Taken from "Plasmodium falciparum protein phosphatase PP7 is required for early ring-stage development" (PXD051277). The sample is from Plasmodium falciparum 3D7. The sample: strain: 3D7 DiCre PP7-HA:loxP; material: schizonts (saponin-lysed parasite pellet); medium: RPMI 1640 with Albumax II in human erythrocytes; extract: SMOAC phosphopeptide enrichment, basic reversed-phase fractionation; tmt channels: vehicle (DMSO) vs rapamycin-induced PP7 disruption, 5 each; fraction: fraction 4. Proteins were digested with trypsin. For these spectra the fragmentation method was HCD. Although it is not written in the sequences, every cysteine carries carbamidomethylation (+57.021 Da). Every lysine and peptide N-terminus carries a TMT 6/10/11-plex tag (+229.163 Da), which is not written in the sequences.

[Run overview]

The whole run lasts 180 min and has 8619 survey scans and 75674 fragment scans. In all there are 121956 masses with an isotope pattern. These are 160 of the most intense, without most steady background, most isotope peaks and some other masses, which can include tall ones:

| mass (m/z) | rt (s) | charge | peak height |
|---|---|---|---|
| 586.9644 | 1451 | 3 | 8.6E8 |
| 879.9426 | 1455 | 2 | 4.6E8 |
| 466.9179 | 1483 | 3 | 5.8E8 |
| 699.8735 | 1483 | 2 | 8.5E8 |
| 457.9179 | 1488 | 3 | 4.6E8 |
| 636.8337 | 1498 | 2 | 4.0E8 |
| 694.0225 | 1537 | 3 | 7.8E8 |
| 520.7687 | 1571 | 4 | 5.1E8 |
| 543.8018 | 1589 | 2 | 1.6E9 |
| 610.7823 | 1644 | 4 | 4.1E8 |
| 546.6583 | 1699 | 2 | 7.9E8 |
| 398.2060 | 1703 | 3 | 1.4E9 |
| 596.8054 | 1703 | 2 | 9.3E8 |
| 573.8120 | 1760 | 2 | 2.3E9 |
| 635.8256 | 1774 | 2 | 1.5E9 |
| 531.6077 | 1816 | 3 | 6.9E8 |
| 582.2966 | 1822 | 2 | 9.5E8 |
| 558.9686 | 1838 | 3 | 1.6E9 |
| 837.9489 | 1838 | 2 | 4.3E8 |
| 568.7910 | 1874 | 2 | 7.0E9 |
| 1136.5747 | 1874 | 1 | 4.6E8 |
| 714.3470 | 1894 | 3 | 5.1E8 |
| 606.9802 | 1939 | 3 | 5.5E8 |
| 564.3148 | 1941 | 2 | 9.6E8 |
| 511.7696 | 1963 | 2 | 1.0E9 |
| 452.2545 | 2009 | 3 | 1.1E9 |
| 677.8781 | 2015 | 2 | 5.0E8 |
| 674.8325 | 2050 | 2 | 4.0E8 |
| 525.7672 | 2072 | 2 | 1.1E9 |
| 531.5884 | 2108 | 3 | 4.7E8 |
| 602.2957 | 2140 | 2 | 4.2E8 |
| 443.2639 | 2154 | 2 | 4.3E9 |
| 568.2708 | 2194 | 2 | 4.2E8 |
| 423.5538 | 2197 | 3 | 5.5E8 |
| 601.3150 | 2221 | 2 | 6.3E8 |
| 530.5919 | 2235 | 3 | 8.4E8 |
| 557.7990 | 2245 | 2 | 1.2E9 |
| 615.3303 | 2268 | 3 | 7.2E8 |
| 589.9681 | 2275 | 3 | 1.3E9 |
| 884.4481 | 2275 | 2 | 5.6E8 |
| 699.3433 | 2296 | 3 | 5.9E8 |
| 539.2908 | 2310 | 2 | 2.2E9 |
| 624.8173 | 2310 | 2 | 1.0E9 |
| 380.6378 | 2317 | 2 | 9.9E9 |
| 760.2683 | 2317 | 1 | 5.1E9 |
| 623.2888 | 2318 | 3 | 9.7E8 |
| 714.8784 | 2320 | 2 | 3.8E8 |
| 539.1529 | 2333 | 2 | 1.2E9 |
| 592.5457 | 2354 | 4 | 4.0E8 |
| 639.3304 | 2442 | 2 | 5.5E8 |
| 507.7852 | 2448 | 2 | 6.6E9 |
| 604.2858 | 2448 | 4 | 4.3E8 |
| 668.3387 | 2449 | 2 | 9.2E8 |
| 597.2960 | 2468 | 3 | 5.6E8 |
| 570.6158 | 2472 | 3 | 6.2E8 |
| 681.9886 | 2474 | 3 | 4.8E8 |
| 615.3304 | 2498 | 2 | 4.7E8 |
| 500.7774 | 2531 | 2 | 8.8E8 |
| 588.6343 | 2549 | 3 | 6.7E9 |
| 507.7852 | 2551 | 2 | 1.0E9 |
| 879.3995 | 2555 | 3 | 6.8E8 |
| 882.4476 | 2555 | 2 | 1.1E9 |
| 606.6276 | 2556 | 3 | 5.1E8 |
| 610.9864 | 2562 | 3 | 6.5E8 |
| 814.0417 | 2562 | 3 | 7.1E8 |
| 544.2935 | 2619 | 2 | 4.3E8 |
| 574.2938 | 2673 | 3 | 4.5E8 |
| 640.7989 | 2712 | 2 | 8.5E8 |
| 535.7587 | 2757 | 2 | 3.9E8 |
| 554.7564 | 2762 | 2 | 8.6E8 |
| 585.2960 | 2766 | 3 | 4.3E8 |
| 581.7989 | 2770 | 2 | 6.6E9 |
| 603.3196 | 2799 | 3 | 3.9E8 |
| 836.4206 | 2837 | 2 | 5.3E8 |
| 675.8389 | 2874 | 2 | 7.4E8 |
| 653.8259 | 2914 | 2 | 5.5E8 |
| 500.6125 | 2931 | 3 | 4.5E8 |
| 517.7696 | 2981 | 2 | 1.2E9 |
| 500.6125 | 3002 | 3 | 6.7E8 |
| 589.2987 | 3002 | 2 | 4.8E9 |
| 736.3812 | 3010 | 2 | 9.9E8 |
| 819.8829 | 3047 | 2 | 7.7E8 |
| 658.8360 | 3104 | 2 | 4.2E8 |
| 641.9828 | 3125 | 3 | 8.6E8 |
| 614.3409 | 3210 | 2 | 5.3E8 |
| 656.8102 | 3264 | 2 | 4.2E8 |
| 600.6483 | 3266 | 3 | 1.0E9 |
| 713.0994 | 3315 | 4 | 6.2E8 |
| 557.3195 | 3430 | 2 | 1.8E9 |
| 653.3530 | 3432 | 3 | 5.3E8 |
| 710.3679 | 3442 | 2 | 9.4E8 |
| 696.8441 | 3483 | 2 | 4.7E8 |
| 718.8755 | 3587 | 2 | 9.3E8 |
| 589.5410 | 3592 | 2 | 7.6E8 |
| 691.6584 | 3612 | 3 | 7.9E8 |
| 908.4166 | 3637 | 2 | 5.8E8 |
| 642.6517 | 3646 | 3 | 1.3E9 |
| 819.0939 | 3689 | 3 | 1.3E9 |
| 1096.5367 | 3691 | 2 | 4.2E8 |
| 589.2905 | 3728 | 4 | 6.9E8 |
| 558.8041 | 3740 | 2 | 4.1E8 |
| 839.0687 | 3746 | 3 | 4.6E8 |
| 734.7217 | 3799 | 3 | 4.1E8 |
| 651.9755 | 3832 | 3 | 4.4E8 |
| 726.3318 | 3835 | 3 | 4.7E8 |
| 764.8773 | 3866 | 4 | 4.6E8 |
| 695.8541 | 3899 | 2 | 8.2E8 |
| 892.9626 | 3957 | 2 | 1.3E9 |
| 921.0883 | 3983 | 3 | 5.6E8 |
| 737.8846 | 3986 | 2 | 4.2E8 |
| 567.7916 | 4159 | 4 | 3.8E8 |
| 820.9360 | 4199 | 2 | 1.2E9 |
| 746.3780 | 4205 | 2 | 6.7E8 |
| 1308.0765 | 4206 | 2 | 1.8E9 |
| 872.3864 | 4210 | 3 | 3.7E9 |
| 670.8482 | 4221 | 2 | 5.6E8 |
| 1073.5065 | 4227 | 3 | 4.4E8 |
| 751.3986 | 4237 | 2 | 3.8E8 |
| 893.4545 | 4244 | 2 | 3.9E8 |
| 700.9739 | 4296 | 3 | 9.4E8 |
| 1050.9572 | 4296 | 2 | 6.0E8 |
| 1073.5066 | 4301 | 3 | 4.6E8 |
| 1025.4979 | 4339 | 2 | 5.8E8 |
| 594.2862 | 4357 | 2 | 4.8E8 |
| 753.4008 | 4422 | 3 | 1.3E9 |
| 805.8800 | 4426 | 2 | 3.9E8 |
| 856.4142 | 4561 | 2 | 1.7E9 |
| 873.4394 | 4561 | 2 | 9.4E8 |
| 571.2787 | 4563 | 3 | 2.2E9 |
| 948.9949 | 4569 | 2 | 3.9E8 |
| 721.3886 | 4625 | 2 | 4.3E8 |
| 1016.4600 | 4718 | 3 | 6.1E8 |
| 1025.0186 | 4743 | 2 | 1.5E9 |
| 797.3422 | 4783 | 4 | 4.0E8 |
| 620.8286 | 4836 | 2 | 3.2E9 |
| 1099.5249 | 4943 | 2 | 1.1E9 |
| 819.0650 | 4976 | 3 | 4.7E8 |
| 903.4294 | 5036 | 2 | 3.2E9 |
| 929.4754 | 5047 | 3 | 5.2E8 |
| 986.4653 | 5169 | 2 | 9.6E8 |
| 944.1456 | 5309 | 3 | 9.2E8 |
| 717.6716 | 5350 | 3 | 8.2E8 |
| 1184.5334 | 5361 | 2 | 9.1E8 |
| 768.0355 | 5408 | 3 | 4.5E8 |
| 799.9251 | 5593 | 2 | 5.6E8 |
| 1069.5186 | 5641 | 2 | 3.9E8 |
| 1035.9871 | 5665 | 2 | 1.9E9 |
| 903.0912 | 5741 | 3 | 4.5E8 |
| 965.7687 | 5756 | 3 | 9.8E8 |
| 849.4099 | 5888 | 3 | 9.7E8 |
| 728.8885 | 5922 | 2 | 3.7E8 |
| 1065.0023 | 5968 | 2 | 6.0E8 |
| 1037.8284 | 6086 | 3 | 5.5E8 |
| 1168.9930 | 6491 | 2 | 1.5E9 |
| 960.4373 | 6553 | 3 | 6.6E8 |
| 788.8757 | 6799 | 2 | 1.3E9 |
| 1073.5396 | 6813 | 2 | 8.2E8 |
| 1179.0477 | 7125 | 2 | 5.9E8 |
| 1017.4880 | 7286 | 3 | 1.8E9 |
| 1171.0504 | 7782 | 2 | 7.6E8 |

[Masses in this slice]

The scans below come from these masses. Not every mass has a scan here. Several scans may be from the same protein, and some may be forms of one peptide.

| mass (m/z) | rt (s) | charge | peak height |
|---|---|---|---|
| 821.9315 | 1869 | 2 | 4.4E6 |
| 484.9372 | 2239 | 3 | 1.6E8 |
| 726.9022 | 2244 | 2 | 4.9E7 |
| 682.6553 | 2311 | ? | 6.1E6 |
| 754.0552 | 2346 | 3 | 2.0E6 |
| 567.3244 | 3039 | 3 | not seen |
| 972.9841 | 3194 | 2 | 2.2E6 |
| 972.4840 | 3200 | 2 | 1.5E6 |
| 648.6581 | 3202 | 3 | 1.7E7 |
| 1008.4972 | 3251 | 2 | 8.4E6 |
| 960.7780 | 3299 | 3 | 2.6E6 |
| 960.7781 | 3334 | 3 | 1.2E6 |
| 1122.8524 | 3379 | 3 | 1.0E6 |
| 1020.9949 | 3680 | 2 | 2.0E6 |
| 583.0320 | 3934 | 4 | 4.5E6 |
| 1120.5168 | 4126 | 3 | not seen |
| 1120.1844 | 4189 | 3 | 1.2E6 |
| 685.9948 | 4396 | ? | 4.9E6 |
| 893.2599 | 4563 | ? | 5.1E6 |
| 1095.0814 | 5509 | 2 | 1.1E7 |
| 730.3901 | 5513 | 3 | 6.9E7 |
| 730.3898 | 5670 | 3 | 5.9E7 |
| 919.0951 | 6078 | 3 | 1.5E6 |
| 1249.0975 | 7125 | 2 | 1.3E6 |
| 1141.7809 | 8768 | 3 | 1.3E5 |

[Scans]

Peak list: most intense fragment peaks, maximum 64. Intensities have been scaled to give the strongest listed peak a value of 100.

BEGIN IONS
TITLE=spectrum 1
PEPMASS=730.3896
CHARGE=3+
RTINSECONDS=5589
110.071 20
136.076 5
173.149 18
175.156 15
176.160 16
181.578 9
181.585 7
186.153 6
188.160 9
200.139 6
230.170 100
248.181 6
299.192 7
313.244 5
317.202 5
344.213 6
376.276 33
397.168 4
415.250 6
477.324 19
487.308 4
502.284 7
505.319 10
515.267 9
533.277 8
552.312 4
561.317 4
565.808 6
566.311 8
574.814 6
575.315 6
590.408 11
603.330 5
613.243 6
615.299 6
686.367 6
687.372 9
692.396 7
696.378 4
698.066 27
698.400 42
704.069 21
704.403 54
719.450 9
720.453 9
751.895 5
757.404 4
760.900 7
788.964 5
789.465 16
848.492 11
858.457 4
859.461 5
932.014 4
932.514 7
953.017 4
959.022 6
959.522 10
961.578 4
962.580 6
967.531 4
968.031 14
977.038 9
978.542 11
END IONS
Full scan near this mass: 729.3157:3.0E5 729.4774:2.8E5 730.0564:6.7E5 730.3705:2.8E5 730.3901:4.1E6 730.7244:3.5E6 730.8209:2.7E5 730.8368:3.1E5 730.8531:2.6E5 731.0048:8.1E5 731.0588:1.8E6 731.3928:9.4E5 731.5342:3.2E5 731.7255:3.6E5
Match: S[Phospho]TDKEEIEELTK
Probability correct: 70%
Runners-up: ST[Phospho]DKEEIEELTK (confidence 30%)
Source protein: CST complex subunit STN1 (PF3D7_1132300, Q8II42)
Peaks accounted for (top candidate):
m/z 230.17: whole tag
m/z 376.28: y1
m/z 477.32: y2
m/z 590.41: y3
m/z 848.49: y5
m/z 515.27: b3-H3PO4
m/z 719.45: y4
m/z 566.31: b6-H3PO4++ iso1
m/z 565.81: b6-H3PO4++
m/z 613.24: b3
m/z 788.96: y9++
m/z 397.17: b1
m/z 858.46: b11-H3PO4++
m/z 961.58: y6

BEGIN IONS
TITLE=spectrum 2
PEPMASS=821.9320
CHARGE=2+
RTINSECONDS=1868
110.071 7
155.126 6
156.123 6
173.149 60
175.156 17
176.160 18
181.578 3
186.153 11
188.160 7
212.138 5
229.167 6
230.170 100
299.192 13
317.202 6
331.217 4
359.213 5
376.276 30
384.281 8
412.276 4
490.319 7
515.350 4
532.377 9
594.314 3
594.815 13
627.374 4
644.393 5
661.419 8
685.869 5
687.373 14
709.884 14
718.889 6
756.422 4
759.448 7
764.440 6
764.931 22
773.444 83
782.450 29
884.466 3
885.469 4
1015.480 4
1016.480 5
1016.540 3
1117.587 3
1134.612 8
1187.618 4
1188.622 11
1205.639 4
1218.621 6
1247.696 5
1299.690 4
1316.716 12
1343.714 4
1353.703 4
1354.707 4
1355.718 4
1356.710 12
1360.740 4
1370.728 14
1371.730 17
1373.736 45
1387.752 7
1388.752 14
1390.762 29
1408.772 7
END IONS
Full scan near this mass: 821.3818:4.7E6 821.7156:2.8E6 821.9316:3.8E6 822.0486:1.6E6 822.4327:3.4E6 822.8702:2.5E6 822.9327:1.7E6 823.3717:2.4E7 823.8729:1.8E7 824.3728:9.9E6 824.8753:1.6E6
Match: SIT[Phospho]NQEERK
Probability correct: 50%
Runners-up: S[Phospho]ITNQEERK (confidence 45%)
Source protein: non-specific serine/threonine protein kinase (PF3D7_0424500, Q8IFM1)
Peaks accounted for (top candidate):
m/z 230.17: whole tag
m/z 773.44: y4-NH3
m/z 376.28: y1
m/z 532.38: y2
m/z 661.42: y3
m/z 317.20: b1
m/z 644.39: y3-NH3
m/z 412.28: b2-H2O
m/z 515.35: y2-NH3
m/z 627.37: b4-H3PO4
m/z 884.47: b6-H3PO4

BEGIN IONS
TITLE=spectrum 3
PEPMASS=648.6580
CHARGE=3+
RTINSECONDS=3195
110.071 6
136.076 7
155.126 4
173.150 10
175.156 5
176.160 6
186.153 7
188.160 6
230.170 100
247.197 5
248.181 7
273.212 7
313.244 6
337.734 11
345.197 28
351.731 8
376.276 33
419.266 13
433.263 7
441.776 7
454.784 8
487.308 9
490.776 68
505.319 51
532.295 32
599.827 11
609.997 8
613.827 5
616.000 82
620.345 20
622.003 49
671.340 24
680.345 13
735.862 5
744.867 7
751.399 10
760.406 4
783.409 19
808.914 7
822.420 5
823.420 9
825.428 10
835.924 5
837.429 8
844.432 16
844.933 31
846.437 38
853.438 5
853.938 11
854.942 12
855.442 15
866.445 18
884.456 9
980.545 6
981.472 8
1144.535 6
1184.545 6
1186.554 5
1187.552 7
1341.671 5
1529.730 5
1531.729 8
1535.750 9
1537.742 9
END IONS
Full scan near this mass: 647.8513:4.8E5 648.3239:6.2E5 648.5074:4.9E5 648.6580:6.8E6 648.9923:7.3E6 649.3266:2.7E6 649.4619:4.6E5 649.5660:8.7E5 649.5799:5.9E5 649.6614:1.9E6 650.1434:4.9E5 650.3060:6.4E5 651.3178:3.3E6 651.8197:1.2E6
Match: DKYDT[Phospho]YDEK
Probability correct: 99%
Source protein: non-specific serine/threonine protein kinase (PF3D7_0424500, Q8IFM1)
Peaks accounted for:
m/z 230.17: whole tag
m/z 616.00: parent-H3PO4+++
m/z 490.78: b4++
m/z 505.32: y2
m/z 376.28: y1
m/z 532.30: b5-H3PO4++
m/z 345.20: b1
m/z 671.34: b7-H3PO4++
m/z 620.35: y3
m/z 783.41: y4
m/z 866.45: y5-H3PO4
m/z 751.40: y8-H3PO4++
m/z 487.31: y2-H2O
m/z 351.73: b2++
m/z 981.47: y6-H3PO4
m/z 136.08: immonium Y
m/z 433.26: b3++
m/z 980.55: b4
m/z 1144.54: b5-NH3
m/z 735.86: b8-H3PO4++
m/z 1341.67: b7-H3PO4
m/z 613.83: b6-H3PO4++

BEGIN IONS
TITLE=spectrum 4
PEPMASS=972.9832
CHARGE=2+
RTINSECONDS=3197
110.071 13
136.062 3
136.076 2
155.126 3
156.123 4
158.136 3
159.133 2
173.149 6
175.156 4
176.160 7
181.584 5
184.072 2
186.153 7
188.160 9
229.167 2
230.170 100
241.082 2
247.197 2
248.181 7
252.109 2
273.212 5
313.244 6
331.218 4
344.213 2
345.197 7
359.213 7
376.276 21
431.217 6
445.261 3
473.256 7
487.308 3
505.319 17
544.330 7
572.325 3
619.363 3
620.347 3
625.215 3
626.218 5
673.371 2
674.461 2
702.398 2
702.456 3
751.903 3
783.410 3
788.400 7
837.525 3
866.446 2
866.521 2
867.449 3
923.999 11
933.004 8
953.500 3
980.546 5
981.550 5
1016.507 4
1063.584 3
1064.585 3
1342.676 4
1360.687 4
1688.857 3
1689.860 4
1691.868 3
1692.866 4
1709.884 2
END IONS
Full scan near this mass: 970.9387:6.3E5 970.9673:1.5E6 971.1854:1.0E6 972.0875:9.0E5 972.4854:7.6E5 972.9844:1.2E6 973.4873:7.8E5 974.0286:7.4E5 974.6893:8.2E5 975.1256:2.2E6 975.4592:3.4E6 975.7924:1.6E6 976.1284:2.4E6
Match: DKYDT[Phospho]YDEK picked at isotope +1
Probability correct: 95%
Source protein: non-specific serine/threonine protein kinase (PF3D7_0424500, Q8IFM1)
Peaks accounted for:
m/z 230.17: whole tag
m/z 376.28: y1
m/z 505.32: y2
m/z 345.20: b1
m/z 981.55: b4 iso1
m/z 980.55: b4
m/z 1064.59: b5-H3PO4 iso1
m/z 702.46: b2
m/z 867.45: y5-H3PO4 iso1
m/z 837.53: a3
m/z 620.35: y3
m/z 487.31: y2-H2O
m/z 1063.58: b5-H3PO4
m/z 783.41: y4
m/z 674.46: a2
m/z 866.45: y5-H3PO4
m/z 136.08: immonium Y

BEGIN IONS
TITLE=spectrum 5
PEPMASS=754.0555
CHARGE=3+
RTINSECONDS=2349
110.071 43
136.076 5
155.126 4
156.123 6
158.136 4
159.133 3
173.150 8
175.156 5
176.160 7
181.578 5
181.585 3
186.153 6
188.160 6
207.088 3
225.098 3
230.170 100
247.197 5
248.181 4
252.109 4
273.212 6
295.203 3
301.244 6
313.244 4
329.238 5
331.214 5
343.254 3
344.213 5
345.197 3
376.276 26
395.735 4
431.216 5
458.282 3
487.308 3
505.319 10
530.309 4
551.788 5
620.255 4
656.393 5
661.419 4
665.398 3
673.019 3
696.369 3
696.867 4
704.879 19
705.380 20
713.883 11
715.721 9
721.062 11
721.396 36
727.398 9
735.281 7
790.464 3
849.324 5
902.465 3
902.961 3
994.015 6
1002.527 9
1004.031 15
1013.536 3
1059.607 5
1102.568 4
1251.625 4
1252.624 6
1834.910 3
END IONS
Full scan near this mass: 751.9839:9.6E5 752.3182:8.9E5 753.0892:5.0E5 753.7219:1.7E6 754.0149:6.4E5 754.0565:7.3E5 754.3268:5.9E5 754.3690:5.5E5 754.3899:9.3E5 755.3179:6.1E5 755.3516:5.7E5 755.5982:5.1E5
Match: VEKEDS[Phospho]NEEREK picked at isotope +1
Probability correct: 99%
Source protein: Asparagine-rich antigen Pfa35-2 (PF3D7_0105700, Q8I284)
Peaks accounted for:
m/z 230.17: whole tag
m/z 721.40: parent-H3PO4+++ iso1
m/z 376.28: y1
m/z 721.06: parent-H3PO4+++
m/z 505.32: y2
m/z 301.24: a1
m/z 1059.61: b5
m/z 551.79: y7-H3PO4++
m/z 329.24: b1
m/z 331.21: y3++
m/z 395.74: y4++
m/z 530.31: b5++
m/z 661.42: y3
m/z 1102.57: y7-H3PO4
m/z 458.28: b2
m/z 790.46: y4
m/z 487.31: y2-H2O

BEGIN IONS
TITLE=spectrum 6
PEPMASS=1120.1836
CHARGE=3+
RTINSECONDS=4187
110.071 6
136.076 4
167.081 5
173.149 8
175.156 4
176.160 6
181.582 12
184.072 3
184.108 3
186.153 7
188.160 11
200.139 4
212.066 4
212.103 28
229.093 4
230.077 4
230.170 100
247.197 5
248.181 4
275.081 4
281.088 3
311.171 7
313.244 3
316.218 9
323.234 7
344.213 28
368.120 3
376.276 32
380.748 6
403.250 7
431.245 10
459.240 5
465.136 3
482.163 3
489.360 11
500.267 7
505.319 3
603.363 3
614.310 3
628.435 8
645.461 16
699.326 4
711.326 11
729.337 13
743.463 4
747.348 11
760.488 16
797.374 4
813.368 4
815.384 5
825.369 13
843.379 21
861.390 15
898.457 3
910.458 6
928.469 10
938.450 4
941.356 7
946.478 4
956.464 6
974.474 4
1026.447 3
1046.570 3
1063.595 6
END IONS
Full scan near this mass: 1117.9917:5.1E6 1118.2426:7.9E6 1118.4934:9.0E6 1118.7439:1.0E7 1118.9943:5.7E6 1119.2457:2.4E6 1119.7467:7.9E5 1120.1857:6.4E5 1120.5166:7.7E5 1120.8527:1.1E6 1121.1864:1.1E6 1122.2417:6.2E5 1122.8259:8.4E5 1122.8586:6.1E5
Match: NSS[Phospho]NDNIPNVNNSDNCNLTSDDRIK
Probability correct: 75%
Runners-up: NSSNDNIPNVNNS[Phospho]DNCNLTSDDRIK (confidence 25%)
Source protein: Asparagine-rich antigen Pfa35-2 (PF3D7_0105700, Q8I284)
Peaks accounted for (top candidate):
m/z 230.17: whole tag
m/z 376.28: y1
m/z 344.21: b1
m/z 843.38: b6-H3PO4
m/z 645.46: y3
m/z 760.49: y4
m/z 729.34: b5-H3PO4
m/z 489.36: y2
m/z 431.25: b2
m/z 316.22: a1
m/z 628.44: y3-NH3
m/z 941.36: b6
m/z 311.17: int PNV
m/z 403.25: a2
m/z 323.23: y3++
m/z 500.27: b3-H3PO4
m/z 380.75: y4++
m/z 956.46: b7-H3PO4
m/z 1063.60: y7
m/z 743.46: y4-NH3
m/z 614.31: b4-H3PO4
m/z 1046.57: y7-NH3

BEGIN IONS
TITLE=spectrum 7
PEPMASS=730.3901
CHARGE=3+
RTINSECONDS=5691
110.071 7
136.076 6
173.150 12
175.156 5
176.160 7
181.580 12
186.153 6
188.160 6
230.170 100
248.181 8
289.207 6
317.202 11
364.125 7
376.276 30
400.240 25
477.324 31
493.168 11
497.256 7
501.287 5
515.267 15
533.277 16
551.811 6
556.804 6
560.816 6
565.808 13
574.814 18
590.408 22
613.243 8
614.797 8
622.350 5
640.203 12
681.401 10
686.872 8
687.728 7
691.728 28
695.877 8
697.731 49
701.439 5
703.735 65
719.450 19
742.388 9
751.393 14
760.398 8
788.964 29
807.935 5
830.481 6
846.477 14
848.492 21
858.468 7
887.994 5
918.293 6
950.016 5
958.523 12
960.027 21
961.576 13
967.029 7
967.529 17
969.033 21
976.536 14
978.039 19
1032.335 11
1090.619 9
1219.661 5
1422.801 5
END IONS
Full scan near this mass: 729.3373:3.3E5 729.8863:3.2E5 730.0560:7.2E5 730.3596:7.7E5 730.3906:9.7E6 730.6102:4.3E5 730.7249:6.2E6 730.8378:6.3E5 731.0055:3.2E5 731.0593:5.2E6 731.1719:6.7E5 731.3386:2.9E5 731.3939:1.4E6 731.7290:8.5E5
Match: ST[Phospho]DKEEIEELTK
Probability correct: 98%
Source protein: CST complex subunit STN1 (PF3D7_1132300, Q8II42)
Peaks accounted for:
m/z 230.17: whole tag
m/z 697.73: parent-H3PO4+++
m/z 477.32: y2
m/z 376.28: y1
m/z 788.96: y9++
m/z 400.24: b2-H3PO4
m/z 590.41: y3
m/z 848.49: y5
m/z 719.45: y4
m/z 515.27: b3-H3PO4
m/z 751.39: b9-H3PO4++
m/z 846.48: y10++
m/z 961.58: y6
m/z 565.81: b6-H3PO4++
m/z 317.20: b1
m/z 1090.62: y7
m/z 613.24: b3
m/z 686.87: b8-H3PO4++
m/z 614.80: b6++
m/z 830.48: y5-H2O
m/z 289.21: a1
m/z 622.35: b7-H3PO4++
m/z 807.94: b10-H3PO4++
m/z 1219.66: y8
m/z 887.99: y11-H3PO4++
m/z 701.44: y4-H2O
m/z 501.29: b5-H3PO4++

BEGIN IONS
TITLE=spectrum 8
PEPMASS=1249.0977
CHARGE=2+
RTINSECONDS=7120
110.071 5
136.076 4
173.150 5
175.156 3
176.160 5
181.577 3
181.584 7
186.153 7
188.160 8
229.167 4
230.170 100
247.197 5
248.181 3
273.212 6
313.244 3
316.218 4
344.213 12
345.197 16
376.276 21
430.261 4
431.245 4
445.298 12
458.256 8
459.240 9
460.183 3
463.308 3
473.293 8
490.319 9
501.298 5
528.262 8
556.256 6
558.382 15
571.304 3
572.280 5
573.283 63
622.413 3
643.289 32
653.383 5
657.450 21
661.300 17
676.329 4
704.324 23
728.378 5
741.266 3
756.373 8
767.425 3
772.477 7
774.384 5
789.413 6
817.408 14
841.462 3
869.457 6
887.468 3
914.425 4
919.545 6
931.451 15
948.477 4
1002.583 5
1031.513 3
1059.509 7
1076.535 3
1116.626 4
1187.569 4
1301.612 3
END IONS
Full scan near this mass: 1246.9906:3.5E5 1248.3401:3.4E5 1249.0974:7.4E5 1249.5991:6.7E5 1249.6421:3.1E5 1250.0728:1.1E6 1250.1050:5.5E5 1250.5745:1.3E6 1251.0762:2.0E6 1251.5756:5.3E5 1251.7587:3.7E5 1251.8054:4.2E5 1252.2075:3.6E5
Match: DNSDIIYT[Phospho]EIEQNYNK
Probability correct: 50%
Runners-up: DNSDIIY[Phospho]TEIEQNYNK (confidence 45%)
Source protein: Asparagine-rich antigen Pfa35-2 (PF3D7_0105700, Q8I284)
Peaks accounted for (top candidate):
m/z 230.17: whole tag
m/z 643.29: b4-H2O
m/z 376.28: y1
m/z 661.30: b4
m/z 345.20: b1
m/z 490.32: y2
m/z 459.24: b2
m/z 756.37: b5-H2O
m/z 473.29: y2-NH3
m/z 528.26: b3-H2O
m/z 869.46: b6-H2O
m/z 774.38: b5
m/z 653.38: y3
m/z 136.08: immonium Y
m/z 431.25: a2
m/z 767.43: y4
m/z 887.47: b6

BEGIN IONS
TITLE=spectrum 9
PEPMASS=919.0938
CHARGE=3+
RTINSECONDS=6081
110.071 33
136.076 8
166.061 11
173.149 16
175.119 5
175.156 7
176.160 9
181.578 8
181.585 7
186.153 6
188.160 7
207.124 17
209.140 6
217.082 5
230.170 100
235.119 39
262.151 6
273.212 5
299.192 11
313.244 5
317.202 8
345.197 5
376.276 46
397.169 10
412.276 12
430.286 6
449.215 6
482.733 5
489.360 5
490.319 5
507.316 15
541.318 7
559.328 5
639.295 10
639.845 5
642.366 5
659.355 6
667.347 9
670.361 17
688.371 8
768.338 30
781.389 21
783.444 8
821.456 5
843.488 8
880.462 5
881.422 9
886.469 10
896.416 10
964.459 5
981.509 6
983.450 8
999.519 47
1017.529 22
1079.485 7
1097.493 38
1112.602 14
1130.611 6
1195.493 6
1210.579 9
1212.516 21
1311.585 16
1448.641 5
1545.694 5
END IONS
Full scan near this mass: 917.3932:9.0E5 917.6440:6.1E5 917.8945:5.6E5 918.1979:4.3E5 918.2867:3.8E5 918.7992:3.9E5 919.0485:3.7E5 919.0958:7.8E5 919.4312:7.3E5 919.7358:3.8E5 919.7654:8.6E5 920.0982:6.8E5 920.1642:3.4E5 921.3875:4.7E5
Match: S[Phospho]IEEITDLPHVDNSDNCMK
Probability correct: 99%
Source protein: Asparagine-rich antigen Pfa35-2 (PF3D7_0105700, Q8I284)
Peaks accounted for:
m/z 230.17: whole tag
m/z 999.52: b7-H3PO4
m/z 376.28: y1
m/z 235.12: int PH
m/z 1097.49: b7
m/z 110.07: immonium H
m/z 768.34: b4
m/z 781.39: y4
m/z 1212.52: y8
m/z 670.36: b4-H3PO4
m/z 207.12: int PH-CO
m/z 1311.59: y9
m/z 507.32: y2
m/z 1112.60: b8-H3PO4
m/z 412.28: b2-H3PO4
m/z 639.30: b3
m/z 397.17: b1
m/z 896.42: y5
m/z 1210.58: b8
m/z 667.35: y3
m/z 881.42: b5
m/z 783.44: b5-H3PO4
m/z 983.45: y6
m/z 1079.49: b7-H2O
m/z 541.32: b3-H3PO4
m/z 449.22: int PHVD
m/z 1195.49: y8-NH3
m/z 1448.64: y10
m/z 1545.69: y11
m/z 217.08: int TD
m/z 964.46: b6-H2O

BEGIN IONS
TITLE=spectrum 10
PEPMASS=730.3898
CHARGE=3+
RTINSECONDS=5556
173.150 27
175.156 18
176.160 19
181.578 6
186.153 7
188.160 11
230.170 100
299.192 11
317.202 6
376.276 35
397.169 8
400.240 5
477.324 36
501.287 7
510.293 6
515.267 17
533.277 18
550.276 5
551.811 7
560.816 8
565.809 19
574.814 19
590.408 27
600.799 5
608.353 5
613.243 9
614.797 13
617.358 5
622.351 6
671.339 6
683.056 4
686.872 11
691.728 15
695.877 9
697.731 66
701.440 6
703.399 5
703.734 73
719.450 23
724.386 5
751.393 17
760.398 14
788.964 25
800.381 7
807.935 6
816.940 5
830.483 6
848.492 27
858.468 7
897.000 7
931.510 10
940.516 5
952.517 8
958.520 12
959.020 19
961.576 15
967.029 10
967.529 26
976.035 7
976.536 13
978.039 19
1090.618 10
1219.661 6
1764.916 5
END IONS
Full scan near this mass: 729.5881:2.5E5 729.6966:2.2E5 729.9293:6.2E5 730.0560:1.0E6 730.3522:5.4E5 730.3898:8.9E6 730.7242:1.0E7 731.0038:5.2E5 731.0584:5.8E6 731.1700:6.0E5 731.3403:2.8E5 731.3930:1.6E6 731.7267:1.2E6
The same precursor as scan 7, but 2 min earlier. A modification may sit on another residue here, which would move the fragments between the two sites. Recurring here: that scan's y2, y3, y4, y5, y6, y7, y8 and y9++.
Match: S[Phospho]TDKEEIEELTK
Probability correct: 95%
Source protein: CST complex subunit STN1 (PF3D7_1132300, Q8II42)
Peaks accounted for:
m/z 230.17: whole tag
m/z 697.73: parent-H3PO4+++
m/z 477.32: y2
m/z 376.28: y1
m/z 848.49: y5
m/z 590.41: y3
m/z 788.96: y9++
m/z 719.45: y4
m/z 565.81: b6-H3PO4++
m/z 751.39: b9-H3PO4++
m/z 515.27: b3-H3PO4
m/z 961.58: y6
m/z 614.80: b6++
m/z 686.87: b8-H3PO4++
m/z 1090.62: y7
m/z 613.24: b3
m/z 397.17: b1
m/z 501.29: b5-H3PO4++
m/z 897.00: y11++
m/z 800.38: b9++
m/z 1219.66: y8
m/z 622.35: b7-H3PO4++
m/z 830.48: y5-H2O
m/z 701.44: y4-H2O
m/z 807.94: b10-H3PO4++
m/z 671.34: b7++
m/z 400.24: b2-H3PO4
m/z 724.39: parent-H2O+++
m/z 550.28: b5++

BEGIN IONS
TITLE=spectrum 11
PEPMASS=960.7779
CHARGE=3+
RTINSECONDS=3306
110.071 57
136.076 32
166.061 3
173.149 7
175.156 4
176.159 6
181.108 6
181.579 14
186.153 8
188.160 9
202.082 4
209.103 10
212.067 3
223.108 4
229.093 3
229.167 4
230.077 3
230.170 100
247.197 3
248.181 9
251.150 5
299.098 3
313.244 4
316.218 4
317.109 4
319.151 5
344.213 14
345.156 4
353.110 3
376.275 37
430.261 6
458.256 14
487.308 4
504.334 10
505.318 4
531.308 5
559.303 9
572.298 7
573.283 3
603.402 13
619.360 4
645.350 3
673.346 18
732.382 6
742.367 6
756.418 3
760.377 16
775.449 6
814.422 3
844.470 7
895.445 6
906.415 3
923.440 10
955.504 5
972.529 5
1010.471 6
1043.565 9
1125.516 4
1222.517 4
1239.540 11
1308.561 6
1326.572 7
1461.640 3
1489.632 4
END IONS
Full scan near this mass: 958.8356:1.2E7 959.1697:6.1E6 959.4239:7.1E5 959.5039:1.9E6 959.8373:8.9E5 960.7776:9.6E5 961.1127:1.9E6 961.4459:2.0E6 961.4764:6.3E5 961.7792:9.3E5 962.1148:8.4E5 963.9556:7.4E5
Match: NNTNSYSNDSYLHAQS[Phospho]GDVQK
Probability correct: 99%
Source protein: Asparagine-rich antigen Pfa35-2 (PF3D7_0105700, Q8I284)
Peaks accounted for:
m/z 230.17: whole tag
m/z 110.07: immonium H
m/z 376.28: y1
m/z 136.08: immonium Y
m/z 673.35: b4
m/z 760.38: b5
m/z 344.21: b1
m/z 458.26: b2
m/z 603.40: y3
m/z 1239.54: b9
m/z 504.33: y2
m/z 209.10: int HA
m/z 923.44: b6
m/z 559.30: b3
m/z 1043.57: y8-H3PO4
m/z 844.47: y6-H3PO4
m/z 1326.57: b10
m/z 181.11: int HA-CO
m/z 895.45: a6
m/z 1010.47: b7
m/z 430.26: a2
m/z 732.38: a5
m/z 775.45: y5
m/z 742.37: b5-H2O
m/z 1308.56: b10-H2O
m/z 251.15: int LH
m/z 531.31: a3
m/z 972.53: y7-H3PO4
m/z 487.31: y2-NH3
m/z 316.22: a1
m/z 1222.52: b9-NH3
m/z 317.11: int SND
m/z 1489.63: b11
m/z 202.08: int NS
m/z 230.08: int ND
m/z 1461.64: a11
m/z 299.10: int SND-H2O
m/z 645.35: a4
m/z 906.42: b6-NH3

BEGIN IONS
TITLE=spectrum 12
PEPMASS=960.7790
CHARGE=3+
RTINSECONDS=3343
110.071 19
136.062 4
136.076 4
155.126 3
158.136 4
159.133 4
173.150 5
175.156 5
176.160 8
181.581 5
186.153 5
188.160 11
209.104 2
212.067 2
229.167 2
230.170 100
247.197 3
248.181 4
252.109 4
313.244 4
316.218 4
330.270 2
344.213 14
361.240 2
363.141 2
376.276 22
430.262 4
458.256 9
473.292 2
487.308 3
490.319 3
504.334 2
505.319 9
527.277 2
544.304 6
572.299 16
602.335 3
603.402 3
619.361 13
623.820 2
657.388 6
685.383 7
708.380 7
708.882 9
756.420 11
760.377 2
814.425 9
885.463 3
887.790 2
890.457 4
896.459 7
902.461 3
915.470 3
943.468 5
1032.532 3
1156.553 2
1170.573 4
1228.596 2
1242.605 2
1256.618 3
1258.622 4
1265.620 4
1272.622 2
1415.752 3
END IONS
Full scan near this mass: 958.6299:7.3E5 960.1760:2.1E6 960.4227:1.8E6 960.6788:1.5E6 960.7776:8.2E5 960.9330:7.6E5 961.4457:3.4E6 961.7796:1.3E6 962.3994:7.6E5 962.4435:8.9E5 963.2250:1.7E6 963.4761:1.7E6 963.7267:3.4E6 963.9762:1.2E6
Match: NNTNSYSNDSYLHAQS[Phospho]GDVQK
Probability correct: 50%
Runners-up: NNTNSY[Phospho]SNDSYLHAQSGDVQK (confidence 20%); NNTNSYSNDS[Phospho]YLHAQSGDVQK (confidence 5%); NNTNSYS[Phospho]NDSYLHAQSGDVQK (confidence 5%); anything else (confidence 20%)
Source protein: Asparagine-rich antigen Pfa35-2 (PF3D7_0105700, Q8I284), if the peptide is right
Peaks accounted for (top candidate):
m/z 230.17: whole tag
m/z 376.28: y1
m/z 110.07: immonium H
m/z 344.21: b1
m/z 458.26: b2
m/z 316.22: a1
m/z 430.26: a2
m/z 136.08: immonium Y
m/z 487.31: y2-NH3
m/z 603.40: y3
m/z 760.38: b5
m/z 504.33: y2

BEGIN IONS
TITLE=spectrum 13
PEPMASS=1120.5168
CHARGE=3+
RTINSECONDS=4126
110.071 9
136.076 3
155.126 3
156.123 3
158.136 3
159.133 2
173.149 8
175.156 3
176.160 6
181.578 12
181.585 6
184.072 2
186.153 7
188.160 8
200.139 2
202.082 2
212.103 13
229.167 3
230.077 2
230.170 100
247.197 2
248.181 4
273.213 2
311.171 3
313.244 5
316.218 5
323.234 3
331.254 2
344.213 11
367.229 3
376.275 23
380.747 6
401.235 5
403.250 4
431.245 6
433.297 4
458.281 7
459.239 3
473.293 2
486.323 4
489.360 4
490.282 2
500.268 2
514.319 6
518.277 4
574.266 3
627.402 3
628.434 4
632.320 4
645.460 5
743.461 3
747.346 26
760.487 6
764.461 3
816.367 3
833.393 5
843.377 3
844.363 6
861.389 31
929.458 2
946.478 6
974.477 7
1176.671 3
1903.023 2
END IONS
Match: NSSNDNIPNVNNS[Phospho]DNCNLTSDDRIK picked at isotope +1
Probability correct: 80%
Runners-up: NSSNDNIPNVNNSDNCNLTS[Phospho]DDRIK picked at isotope +1 (confidence 5%); NSSNDNIPNVNNSDNCNLT[Phospho]SDDRIK picked at isotope +1 (confidence 5%)
Source protein: Asparagine-rich antigen Pfa35-2 (PF3D7_0105700, Q8I284)
Peaks accounted for (top candidate):
m/z 230.17: whole tag
m/z 861.39: b6
m/z 747.35: b5
m/z 376.28: y1
m/z 344.21: b1
m/z 974.48: b7
m/z 946.48: a7
m/z 760.49: y4
m/z 844.36: b6-NH3
m/z 431.25: b2
m/z 380.75: y4++
m/z 316.22: a1
m/z 833.39: a6
m/z 645.46: y3
m/z 632.32: b4
m/z 489.36: y2
m/z 403.25: a2
m/z 518.28: b3
m/z 628.43: y3-NH3
m/z 311.17: int PNV
m/z 323.23: y3++
m/z 843.38: b6-H2O
m/z 743.46: y4-NH3
m/z 1176.67: y8
m/z 490.28: a3
m/z 500.27: b3-H2O

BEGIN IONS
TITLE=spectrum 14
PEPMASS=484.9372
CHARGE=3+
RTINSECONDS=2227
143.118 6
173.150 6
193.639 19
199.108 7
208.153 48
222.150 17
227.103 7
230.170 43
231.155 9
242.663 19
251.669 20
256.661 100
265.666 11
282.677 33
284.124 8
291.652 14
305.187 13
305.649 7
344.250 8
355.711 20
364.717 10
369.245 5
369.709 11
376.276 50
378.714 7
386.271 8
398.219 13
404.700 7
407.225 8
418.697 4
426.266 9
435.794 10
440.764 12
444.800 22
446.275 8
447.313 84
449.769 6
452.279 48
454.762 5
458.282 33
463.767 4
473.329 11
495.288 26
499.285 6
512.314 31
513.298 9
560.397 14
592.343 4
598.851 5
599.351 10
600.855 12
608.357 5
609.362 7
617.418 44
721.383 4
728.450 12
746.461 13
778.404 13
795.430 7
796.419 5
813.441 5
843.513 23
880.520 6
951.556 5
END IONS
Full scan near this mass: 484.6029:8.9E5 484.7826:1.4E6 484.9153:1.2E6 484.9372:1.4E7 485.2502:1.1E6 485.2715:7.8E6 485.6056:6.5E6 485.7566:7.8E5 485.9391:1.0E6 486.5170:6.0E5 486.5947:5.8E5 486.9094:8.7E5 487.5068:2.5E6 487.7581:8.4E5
Match: RGS[Phospho]PEGLAK
Probability correct: 99%
Source protein: CST complex subunit STN1 (PF3D7_1132300, Q8II42)
Peaks accounted for:
m/z 256.66: b3-H3PO4++
m/z 447.31: y2
m/z 376.28: y1
m/z 452.28: parent-H3PO4+++
m/z 617.42: y4
m/z 230.17: whole tag
m/z 512.31: b3-H3PO4
m/z 843.51: y6
m/z 193.64: b1++
m/z 222.15: b2++
m/z 560.40: y3
m/z 305.19: b4-H3PO4++
m/z 398.22: b6-H3PO4++
m/z 746.46: y5
m/z 728.45: y5-H2O
m/z 369.71: b5-H3PO4++
m/z 426.27: b2-NH3
m/z 386.27: b1
m/z 284.12: int PEG
m/z 795.43: b6-H3PO4
m/z 227.10: int PE
m/z 199.11: int PE-CO
m/z 305.65: b3++
m/z 609.36: b4-H3PO4
m/z 454.76: b7-H3PO4++
m/z 418.70: b5++

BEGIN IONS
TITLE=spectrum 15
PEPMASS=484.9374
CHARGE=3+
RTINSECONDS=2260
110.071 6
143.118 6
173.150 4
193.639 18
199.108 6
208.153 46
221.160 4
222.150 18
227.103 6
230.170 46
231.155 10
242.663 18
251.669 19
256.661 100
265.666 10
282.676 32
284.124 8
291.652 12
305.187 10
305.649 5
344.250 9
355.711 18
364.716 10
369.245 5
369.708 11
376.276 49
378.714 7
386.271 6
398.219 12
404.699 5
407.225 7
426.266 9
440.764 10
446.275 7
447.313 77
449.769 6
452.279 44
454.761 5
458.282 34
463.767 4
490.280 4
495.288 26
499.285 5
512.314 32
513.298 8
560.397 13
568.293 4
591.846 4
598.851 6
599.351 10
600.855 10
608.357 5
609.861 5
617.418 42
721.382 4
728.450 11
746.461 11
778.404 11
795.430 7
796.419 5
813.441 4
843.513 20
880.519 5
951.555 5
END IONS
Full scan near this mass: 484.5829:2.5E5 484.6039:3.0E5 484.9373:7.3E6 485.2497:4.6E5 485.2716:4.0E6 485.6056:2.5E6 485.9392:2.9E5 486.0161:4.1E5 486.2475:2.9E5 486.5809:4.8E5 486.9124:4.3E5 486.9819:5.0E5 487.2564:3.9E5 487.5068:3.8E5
The same precursor as scan 14. Shared peaks include scan 14's b2++, b3++, y1, y2, y3, y4, y5 and y6.
Match: RGS[Phospho]PEGLAK
Probability correct: 99%
Source protein: CST complex subunit STN1 (PF3D7_1132300, Q8II42)
Peaks accounted for:
m/z 256.66: b3-H3PO4++
m/z 447.31: y2
m/z 376.28: y1
m/z 230.17: whole tag
m/z 452.28: parent-H3PO4+++
m/z 617.42: y4
m/z 512.31: b3-H3PO4
m/z 843.51: y6
m/z 222.15: b2++
m/z 193.64: b1++
m/z 560.40: y3
m/z 398.22: b6-H3PO4++
m/z 369.71: b5-H3PO4++
m/z 746.46: y5
m/z 728.45: y5-H2O
m/z 305.19: b4-H3PO4++
m/z 426.27: b2-NH3
m/z 284.12: int PEG
m/z 795.43: b6-H3PO4
m/z 199.11: int PE-CO
m/z 227.10: int PE
m/z 386.27: b1
m/z 454.76: b7-H3PO4++
m/z 305.65: b3++
m/z 490.28: b8-H3PO4++

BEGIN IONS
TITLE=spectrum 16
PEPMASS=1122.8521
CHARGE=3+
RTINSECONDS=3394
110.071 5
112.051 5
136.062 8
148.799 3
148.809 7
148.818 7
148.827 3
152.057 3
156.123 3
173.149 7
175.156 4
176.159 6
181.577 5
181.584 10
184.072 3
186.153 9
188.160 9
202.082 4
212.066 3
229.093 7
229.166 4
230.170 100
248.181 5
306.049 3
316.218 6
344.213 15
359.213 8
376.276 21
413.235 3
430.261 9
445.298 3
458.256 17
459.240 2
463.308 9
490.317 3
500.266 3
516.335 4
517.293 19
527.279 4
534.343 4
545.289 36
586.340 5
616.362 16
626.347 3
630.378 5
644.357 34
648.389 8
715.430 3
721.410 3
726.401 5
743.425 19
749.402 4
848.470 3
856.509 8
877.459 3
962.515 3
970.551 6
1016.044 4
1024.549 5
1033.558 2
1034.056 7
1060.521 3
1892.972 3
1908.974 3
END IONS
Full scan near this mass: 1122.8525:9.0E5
Match: NNSVVLNNTNMEENRSYS[Phospho]NNDNASK
Probability correct: 55%
Runners-up: NNSVVLNNTNMEENRS[Phospho]YSNNDNASK (confidence 20%); NNSVVLNNT[Phospho]NMEENRSYSNNDNASK (confidence 15%); NNSVVLNNTNMEENRSY[Phospho]SNNDNASK (confidence 10%)
Source protein: Asparagine-rich antigen Pfa35-2 (PF3D7_0105700, Q8I284)
Peaks accounted for (top candidate):
m/z 230.17: whole tag
m/z 545.29: b3
m/z 644.36: b4
m/z 376.28: y1
m/z 743.43: b5
m/z 517.29: a3
m/z 458.26: b2
m/z 616.36: a4
m/z 344.21: b1
m/z 430.26: a2
m/z 463.31: y2
m/z 856.51: b6
m/z 648.39: y4
m/z 229.09: int NN
m/z 970.55: b7
m/z 316.22: a1
m/z 630.38: y4-H2O
m/z 726.40: b5-NH3
m/z 527.28: b3-H2O
m/z 534.34: y3
m/z 202.08: int NS
m/z 516.34: y3-H2O
m/z 715.43: a5
m/z 184.07: int NS-H2O
m/z 877.46: y6
m/z 626.35: b4-H2O
m/z 1060.52: y8-H3PO4
m/z 445.30: y2-H2O

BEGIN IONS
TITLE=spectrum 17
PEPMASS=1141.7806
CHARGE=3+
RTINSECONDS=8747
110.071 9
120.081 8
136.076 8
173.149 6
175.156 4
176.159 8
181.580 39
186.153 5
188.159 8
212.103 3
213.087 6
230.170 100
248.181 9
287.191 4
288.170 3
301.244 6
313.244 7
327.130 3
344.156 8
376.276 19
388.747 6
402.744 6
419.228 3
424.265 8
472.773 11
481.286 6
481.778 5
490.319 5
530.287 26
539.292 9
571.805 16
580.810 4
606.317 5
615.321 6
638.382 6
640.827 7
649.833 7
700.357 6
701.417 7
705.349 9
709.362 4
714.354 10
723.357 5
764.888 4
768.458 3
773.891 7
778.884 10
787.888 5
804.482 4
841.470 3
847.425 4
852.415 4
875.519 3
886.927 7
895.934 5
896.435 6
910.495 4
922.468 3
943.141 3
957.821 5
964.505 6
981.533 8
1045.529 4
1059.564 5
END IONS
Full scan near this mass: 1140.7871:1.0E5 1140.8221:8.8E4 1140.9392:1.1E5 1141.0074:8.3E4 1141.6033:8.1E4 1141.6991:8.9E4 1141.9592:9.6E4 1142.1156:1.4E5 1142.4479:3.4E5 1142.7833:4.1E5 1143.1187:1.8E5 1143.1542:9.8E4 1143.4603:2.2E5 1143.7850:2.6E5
Match: no confident match

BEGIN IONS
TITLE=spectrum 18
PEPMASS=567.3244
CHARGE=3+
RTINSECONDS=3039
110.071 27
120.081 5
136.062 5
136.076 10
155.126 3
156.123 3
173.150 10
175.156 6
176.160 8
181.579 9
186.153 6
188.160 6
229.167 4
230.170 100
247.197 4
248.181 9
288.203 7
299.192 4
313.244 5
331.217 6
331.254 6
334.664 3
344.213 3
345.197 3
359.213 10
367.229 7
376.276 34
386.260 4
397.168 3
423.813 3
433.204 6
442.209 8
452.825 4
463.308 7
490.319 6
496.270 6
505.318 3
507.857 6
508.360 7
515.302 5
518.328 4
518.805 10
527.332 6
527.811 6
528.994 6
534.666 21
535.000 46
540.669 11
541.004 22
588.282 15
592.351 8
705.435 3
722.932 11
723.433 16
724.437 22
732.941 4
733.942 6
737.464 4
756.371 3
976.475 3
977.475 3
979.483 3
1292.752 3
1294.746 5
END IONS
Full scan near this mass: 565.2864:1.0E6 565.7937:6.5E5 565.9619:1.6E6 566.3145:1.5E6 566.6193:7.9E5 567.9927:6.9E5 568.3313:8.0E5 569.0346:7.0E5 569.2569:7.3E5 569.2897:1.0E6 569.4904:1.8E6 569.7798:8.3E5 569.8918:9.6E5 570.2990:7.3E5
Match: ENDVS[Phospho]LKK
Probability correct: 45%
Runners-up: anything else (confidence 55%)
Source protein: non-specific serine/threonine protein kinase (PF3D7_0424500, Q8IFM1), if the peptide is right
Peaks accounted for:
m/z 230.17: whole tag
m/z 376.28: y1
m/z 534.67: parent-H3PO4+++
m/z 588.28: b3
m/z 359.21: b1
m/z 331.22: a1
m/z 507.86: y5-H3PO4++
m/z 423.81: y3++
m/z 756.37: b5-H3PO4

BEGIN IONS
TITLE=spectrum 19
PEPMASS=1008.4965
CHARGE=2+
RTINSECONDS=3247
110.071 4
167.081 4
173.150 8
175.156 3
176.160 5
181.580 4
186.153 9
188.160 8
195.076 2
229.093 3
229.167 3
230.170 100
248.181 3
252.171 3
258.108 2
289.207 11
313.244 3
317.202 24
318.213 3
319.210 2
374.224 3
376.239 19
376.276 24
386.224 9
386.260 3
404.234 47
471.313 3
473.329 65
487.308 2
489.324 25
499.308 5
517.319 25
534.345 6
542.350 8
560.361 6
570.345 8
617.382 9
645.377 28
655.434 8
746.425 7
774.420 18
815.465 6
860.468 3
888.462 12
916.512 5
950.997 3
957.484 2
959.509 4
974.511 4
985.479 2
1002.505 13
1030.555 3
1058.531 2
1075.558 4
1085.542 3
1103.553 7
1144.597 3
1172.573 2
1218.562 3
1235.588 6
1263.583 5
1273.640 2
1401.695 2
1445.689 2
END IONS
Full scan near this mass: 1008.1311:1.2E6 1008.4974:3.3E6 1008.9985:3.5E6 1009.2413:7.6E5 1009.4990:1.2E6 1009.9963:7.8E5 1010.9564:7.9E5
Match: SSIQENNTCIS[Phospho]PK
Probability correct: 99%
Source protein: Asparagine-rich antigen Pfa35-2 (PF3D7_0105700, Q8I284)
Peaks accounted for:
m/z 230.17: whole tag
m/z 473.33: y2
m/z 404.23: b2
m/z 645.38: b4
m/z 517.32: b3
m/z 489.32: a3
m/z 317.20: b1
m/z 376.28: y1
m/z 376.24: a2
m/z 774.42: b5
m/z 1002.51: b7
m/z 888.46: b6
m/z 289.21: a1
m/z 617.38: a4
m/z 386.22: b2-H2O
m/z 542.35: y3-H3PO4
m/z 655.43: y4-H3PO4
m/z 1103.55: b8
m/z 746.43: a5
m/z 815.47: y5-H3PO4
m/z 1235.59: a9
m/z 499.31: b3-H2O
m/z 916.51: y6-H3PO4
m/z 1263.58: b9
m/z 959.51: parent-H3PO4++
m/z 974.51: a7
m/z 1075.56: a8
m/z 1030.56: y7-H3PO4
m/z 1144.60: y8-H3PO4
m/z 860.47: a6
m/z 1085.54: b8-H2O
m/z 229.09: int NN
m/z 1273.64: y9-H3PO4
m/z 258.11: int QE
m/z 1445.69: b11-H3PO4
m/z 985.48: b7-NH3
m/z 1401.70: y10-H3PO4

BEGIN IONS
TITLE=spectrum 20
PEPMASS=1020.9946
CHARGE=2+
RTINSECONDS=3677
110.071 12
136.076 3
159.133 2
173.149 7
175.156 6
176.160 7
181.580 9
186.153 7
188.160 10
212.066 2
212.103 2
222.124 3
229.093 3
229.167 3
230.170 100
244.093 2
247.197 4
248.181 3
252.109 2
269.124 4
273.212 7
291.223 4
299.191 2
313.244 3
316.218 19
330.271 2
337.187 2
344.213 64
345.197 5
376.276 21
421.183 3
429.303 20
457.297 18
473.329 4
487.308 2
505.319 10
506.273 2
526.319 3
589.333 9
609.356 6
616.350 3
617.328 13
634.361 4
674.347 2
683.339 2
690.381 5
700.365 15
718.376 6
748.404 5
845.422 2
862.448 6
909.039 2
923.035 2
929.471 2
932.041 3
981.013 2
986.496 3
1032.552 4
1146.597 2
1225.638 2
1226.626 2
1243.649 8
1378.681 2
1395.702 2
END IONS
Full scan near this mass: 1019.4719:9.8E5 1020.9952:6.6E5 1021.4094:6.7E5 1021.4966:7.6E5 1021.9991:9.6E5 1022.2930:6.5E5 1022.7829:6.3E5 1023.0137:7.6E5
Match: NICT[Phospho]PNGINNEEK
Probability correct: 99%
Source protein: CST complex subunit STN1 (PF3D7_1132300, Q8II42)
Peaks accounted for:
m/z 230.17: whole tag
m/z 344.21: b1
m/z 376.28: y1
m/z 429.30: a2
m/z 316.22: a1
m/z 457.30: b2
m/z 700.37: b4-H3PO4
m/z 617.33: b3
m/z 505.32: y2
m/z 589.33: a3
m/z 1243.65: y9
m/z 862.45: y5
m/z 748.40: y4
m/z 269.12: int PNG
m/z 1032.55: y7
m/z 634.36: y3
m/z 616.35: y3-H2O
m/z 229.09: int NN
m/z 487.31: y2-H2O
m/z 244.09: int NE
m/z 212.10: int PN
m/z 845.42: y5-NH3
m/z 1146.60: y8
m/z 1225.64: y9-H2O
m/z 1226.63: y9-NH3

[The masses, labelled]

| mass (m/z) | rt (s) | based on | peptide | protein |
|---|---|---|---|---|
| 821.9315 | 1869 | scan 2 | SIT[Phospho]NQEERK (site uncertain) | non-specific serine/threonine protein kinase (Q8IFM1) |
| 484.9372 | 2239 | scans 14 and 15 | RGS[Phospho]PEGLAK | CST complex subunit STN1 (Q8II42) |
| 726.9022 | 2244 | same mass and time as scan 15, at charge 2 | RGS[Phospho]PEGLAK | CST complex subunit STN1 (Q8II42) |
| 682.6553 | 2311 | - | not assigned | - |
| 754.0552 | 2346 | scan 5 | VEKEDS[Phospho]NEEREK picked at isotope +1 | Asparagine-rich antigen Pfa35-2 (Q8I284) |
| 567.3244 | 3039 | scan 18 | ENDVS[Phospho]LKK (only a guess) | non-specific serine/threonine protein kinase (Q8IFM1), if the peptide is right |
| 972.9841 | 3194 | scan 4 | DKYDT[Phospho]YDEK picked at isotope +1 | non-specific serine/threonine protein kinase (Q8IFM1) |
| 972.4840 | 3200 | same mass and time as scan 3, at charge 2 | DKYDT[Phospho]YDEK | non-specific serine/threonine protein kinase (Q8IFM1) |
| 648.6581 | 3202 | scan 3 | DKYDT[Phospho]YDEK | non-specific serine/threonine protein kinase (Q8IFM1) |
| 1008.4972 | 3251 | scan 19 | SSIQENNTCIS[Phospho]PK | Asparagine-rich antigen Pfa35-2 (Q8I284) |
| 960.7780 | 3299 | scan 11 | NNTNSYSNDSYLHAQS[Phospho]GDVQK | Asparagine-rich antigen Pfa35-2 (Q8I284) |
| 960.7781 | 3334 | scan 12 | NNTNSYSNDSYLHAQS[Phospho]GDVQK (only a guess) | Asparagine-rich antigen Pfa35-2 (Q8I284), if the peptide is right |
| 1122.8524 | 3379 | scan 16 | NNSVVLNNTNMEENRSYS[Phospho]NNDNASK (site uncertain) | Asparagine-rich antigen Pfa35-2 (Q8I284) |
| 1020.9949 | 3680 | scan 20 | NICT[Phospho]PNGINNEEK | CST complex subunit STN1 (Q8II42) |
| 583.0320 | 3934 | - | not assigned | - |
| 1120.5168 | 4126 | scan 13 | NSSNDNIPNVNNS[Phospho]DNCNLTSDDRIK picked at isotope +1 (site uncertain) | Asparagine-rich antigen Pfa35-2 (Q8I284) |
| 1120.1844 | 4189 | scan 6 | NSS[Phospho]NDNIPNVNNSDNCNLTSDDRIK (site uncertain) | Asparagine-rich antigen Pfa35-2 (Q8I284) |
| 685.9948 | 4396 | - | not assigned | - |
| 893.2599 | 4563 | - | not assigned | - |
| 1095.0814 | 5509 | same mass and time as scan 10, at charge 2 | S[Phospho]TDKEEIEELTK | CST complex subunit STN1 (Q8II42) |
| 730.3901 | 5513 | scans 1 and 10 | S[Phospho]TDKEEIEELTK | CST complex subunit STN1 (Q8II42) |
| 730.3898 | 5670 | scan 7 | ST[Phospho]DKEEIEELTK | CST complex subunit STN1 (Q8II42) |
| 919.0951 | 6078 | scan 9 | S[Phospho]IEEITDLPHVDNSDNCMK | Asparagine-rich antigen Pfa35-2 (Q8I284) |
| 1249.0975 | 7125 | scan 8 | DNSDIIYT[Phospho]EIEQNYNK (site uncertain) | Asparagine-rich antigen Pfa35-2 (Q8I284) |
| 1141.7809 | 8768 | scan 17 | not assigned | - |

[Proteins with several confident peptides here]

- Scans 1, 7, 10, 14, 15 and 20: 3 peptides of CST complex subunit STN1 (PF3D7_1132300, Q8II42). These scans cover residues 19-39 and 187-199 of its 273 residues.
- Scans 2, 3 and 4: 2 peptides of non-specific serine/threonine protein kinase (PF3D7_0424500, Q8IFM1). These scans cover residues 77-85 and 523-531 of its 622 residues. Scan 18 may belong here too.
- Scans 5, 6, 8, 9, 11, 13, 16 and 19: 7 peptides of Asparagine-rich antigen Pfa35-2 (PF3D7_0105700, Q8I284). These scans cover residues 7-25, 548-610, 654-669, 2307-2327 and 2674-2685 of its 3063 residues. Scan 12 may belong here too.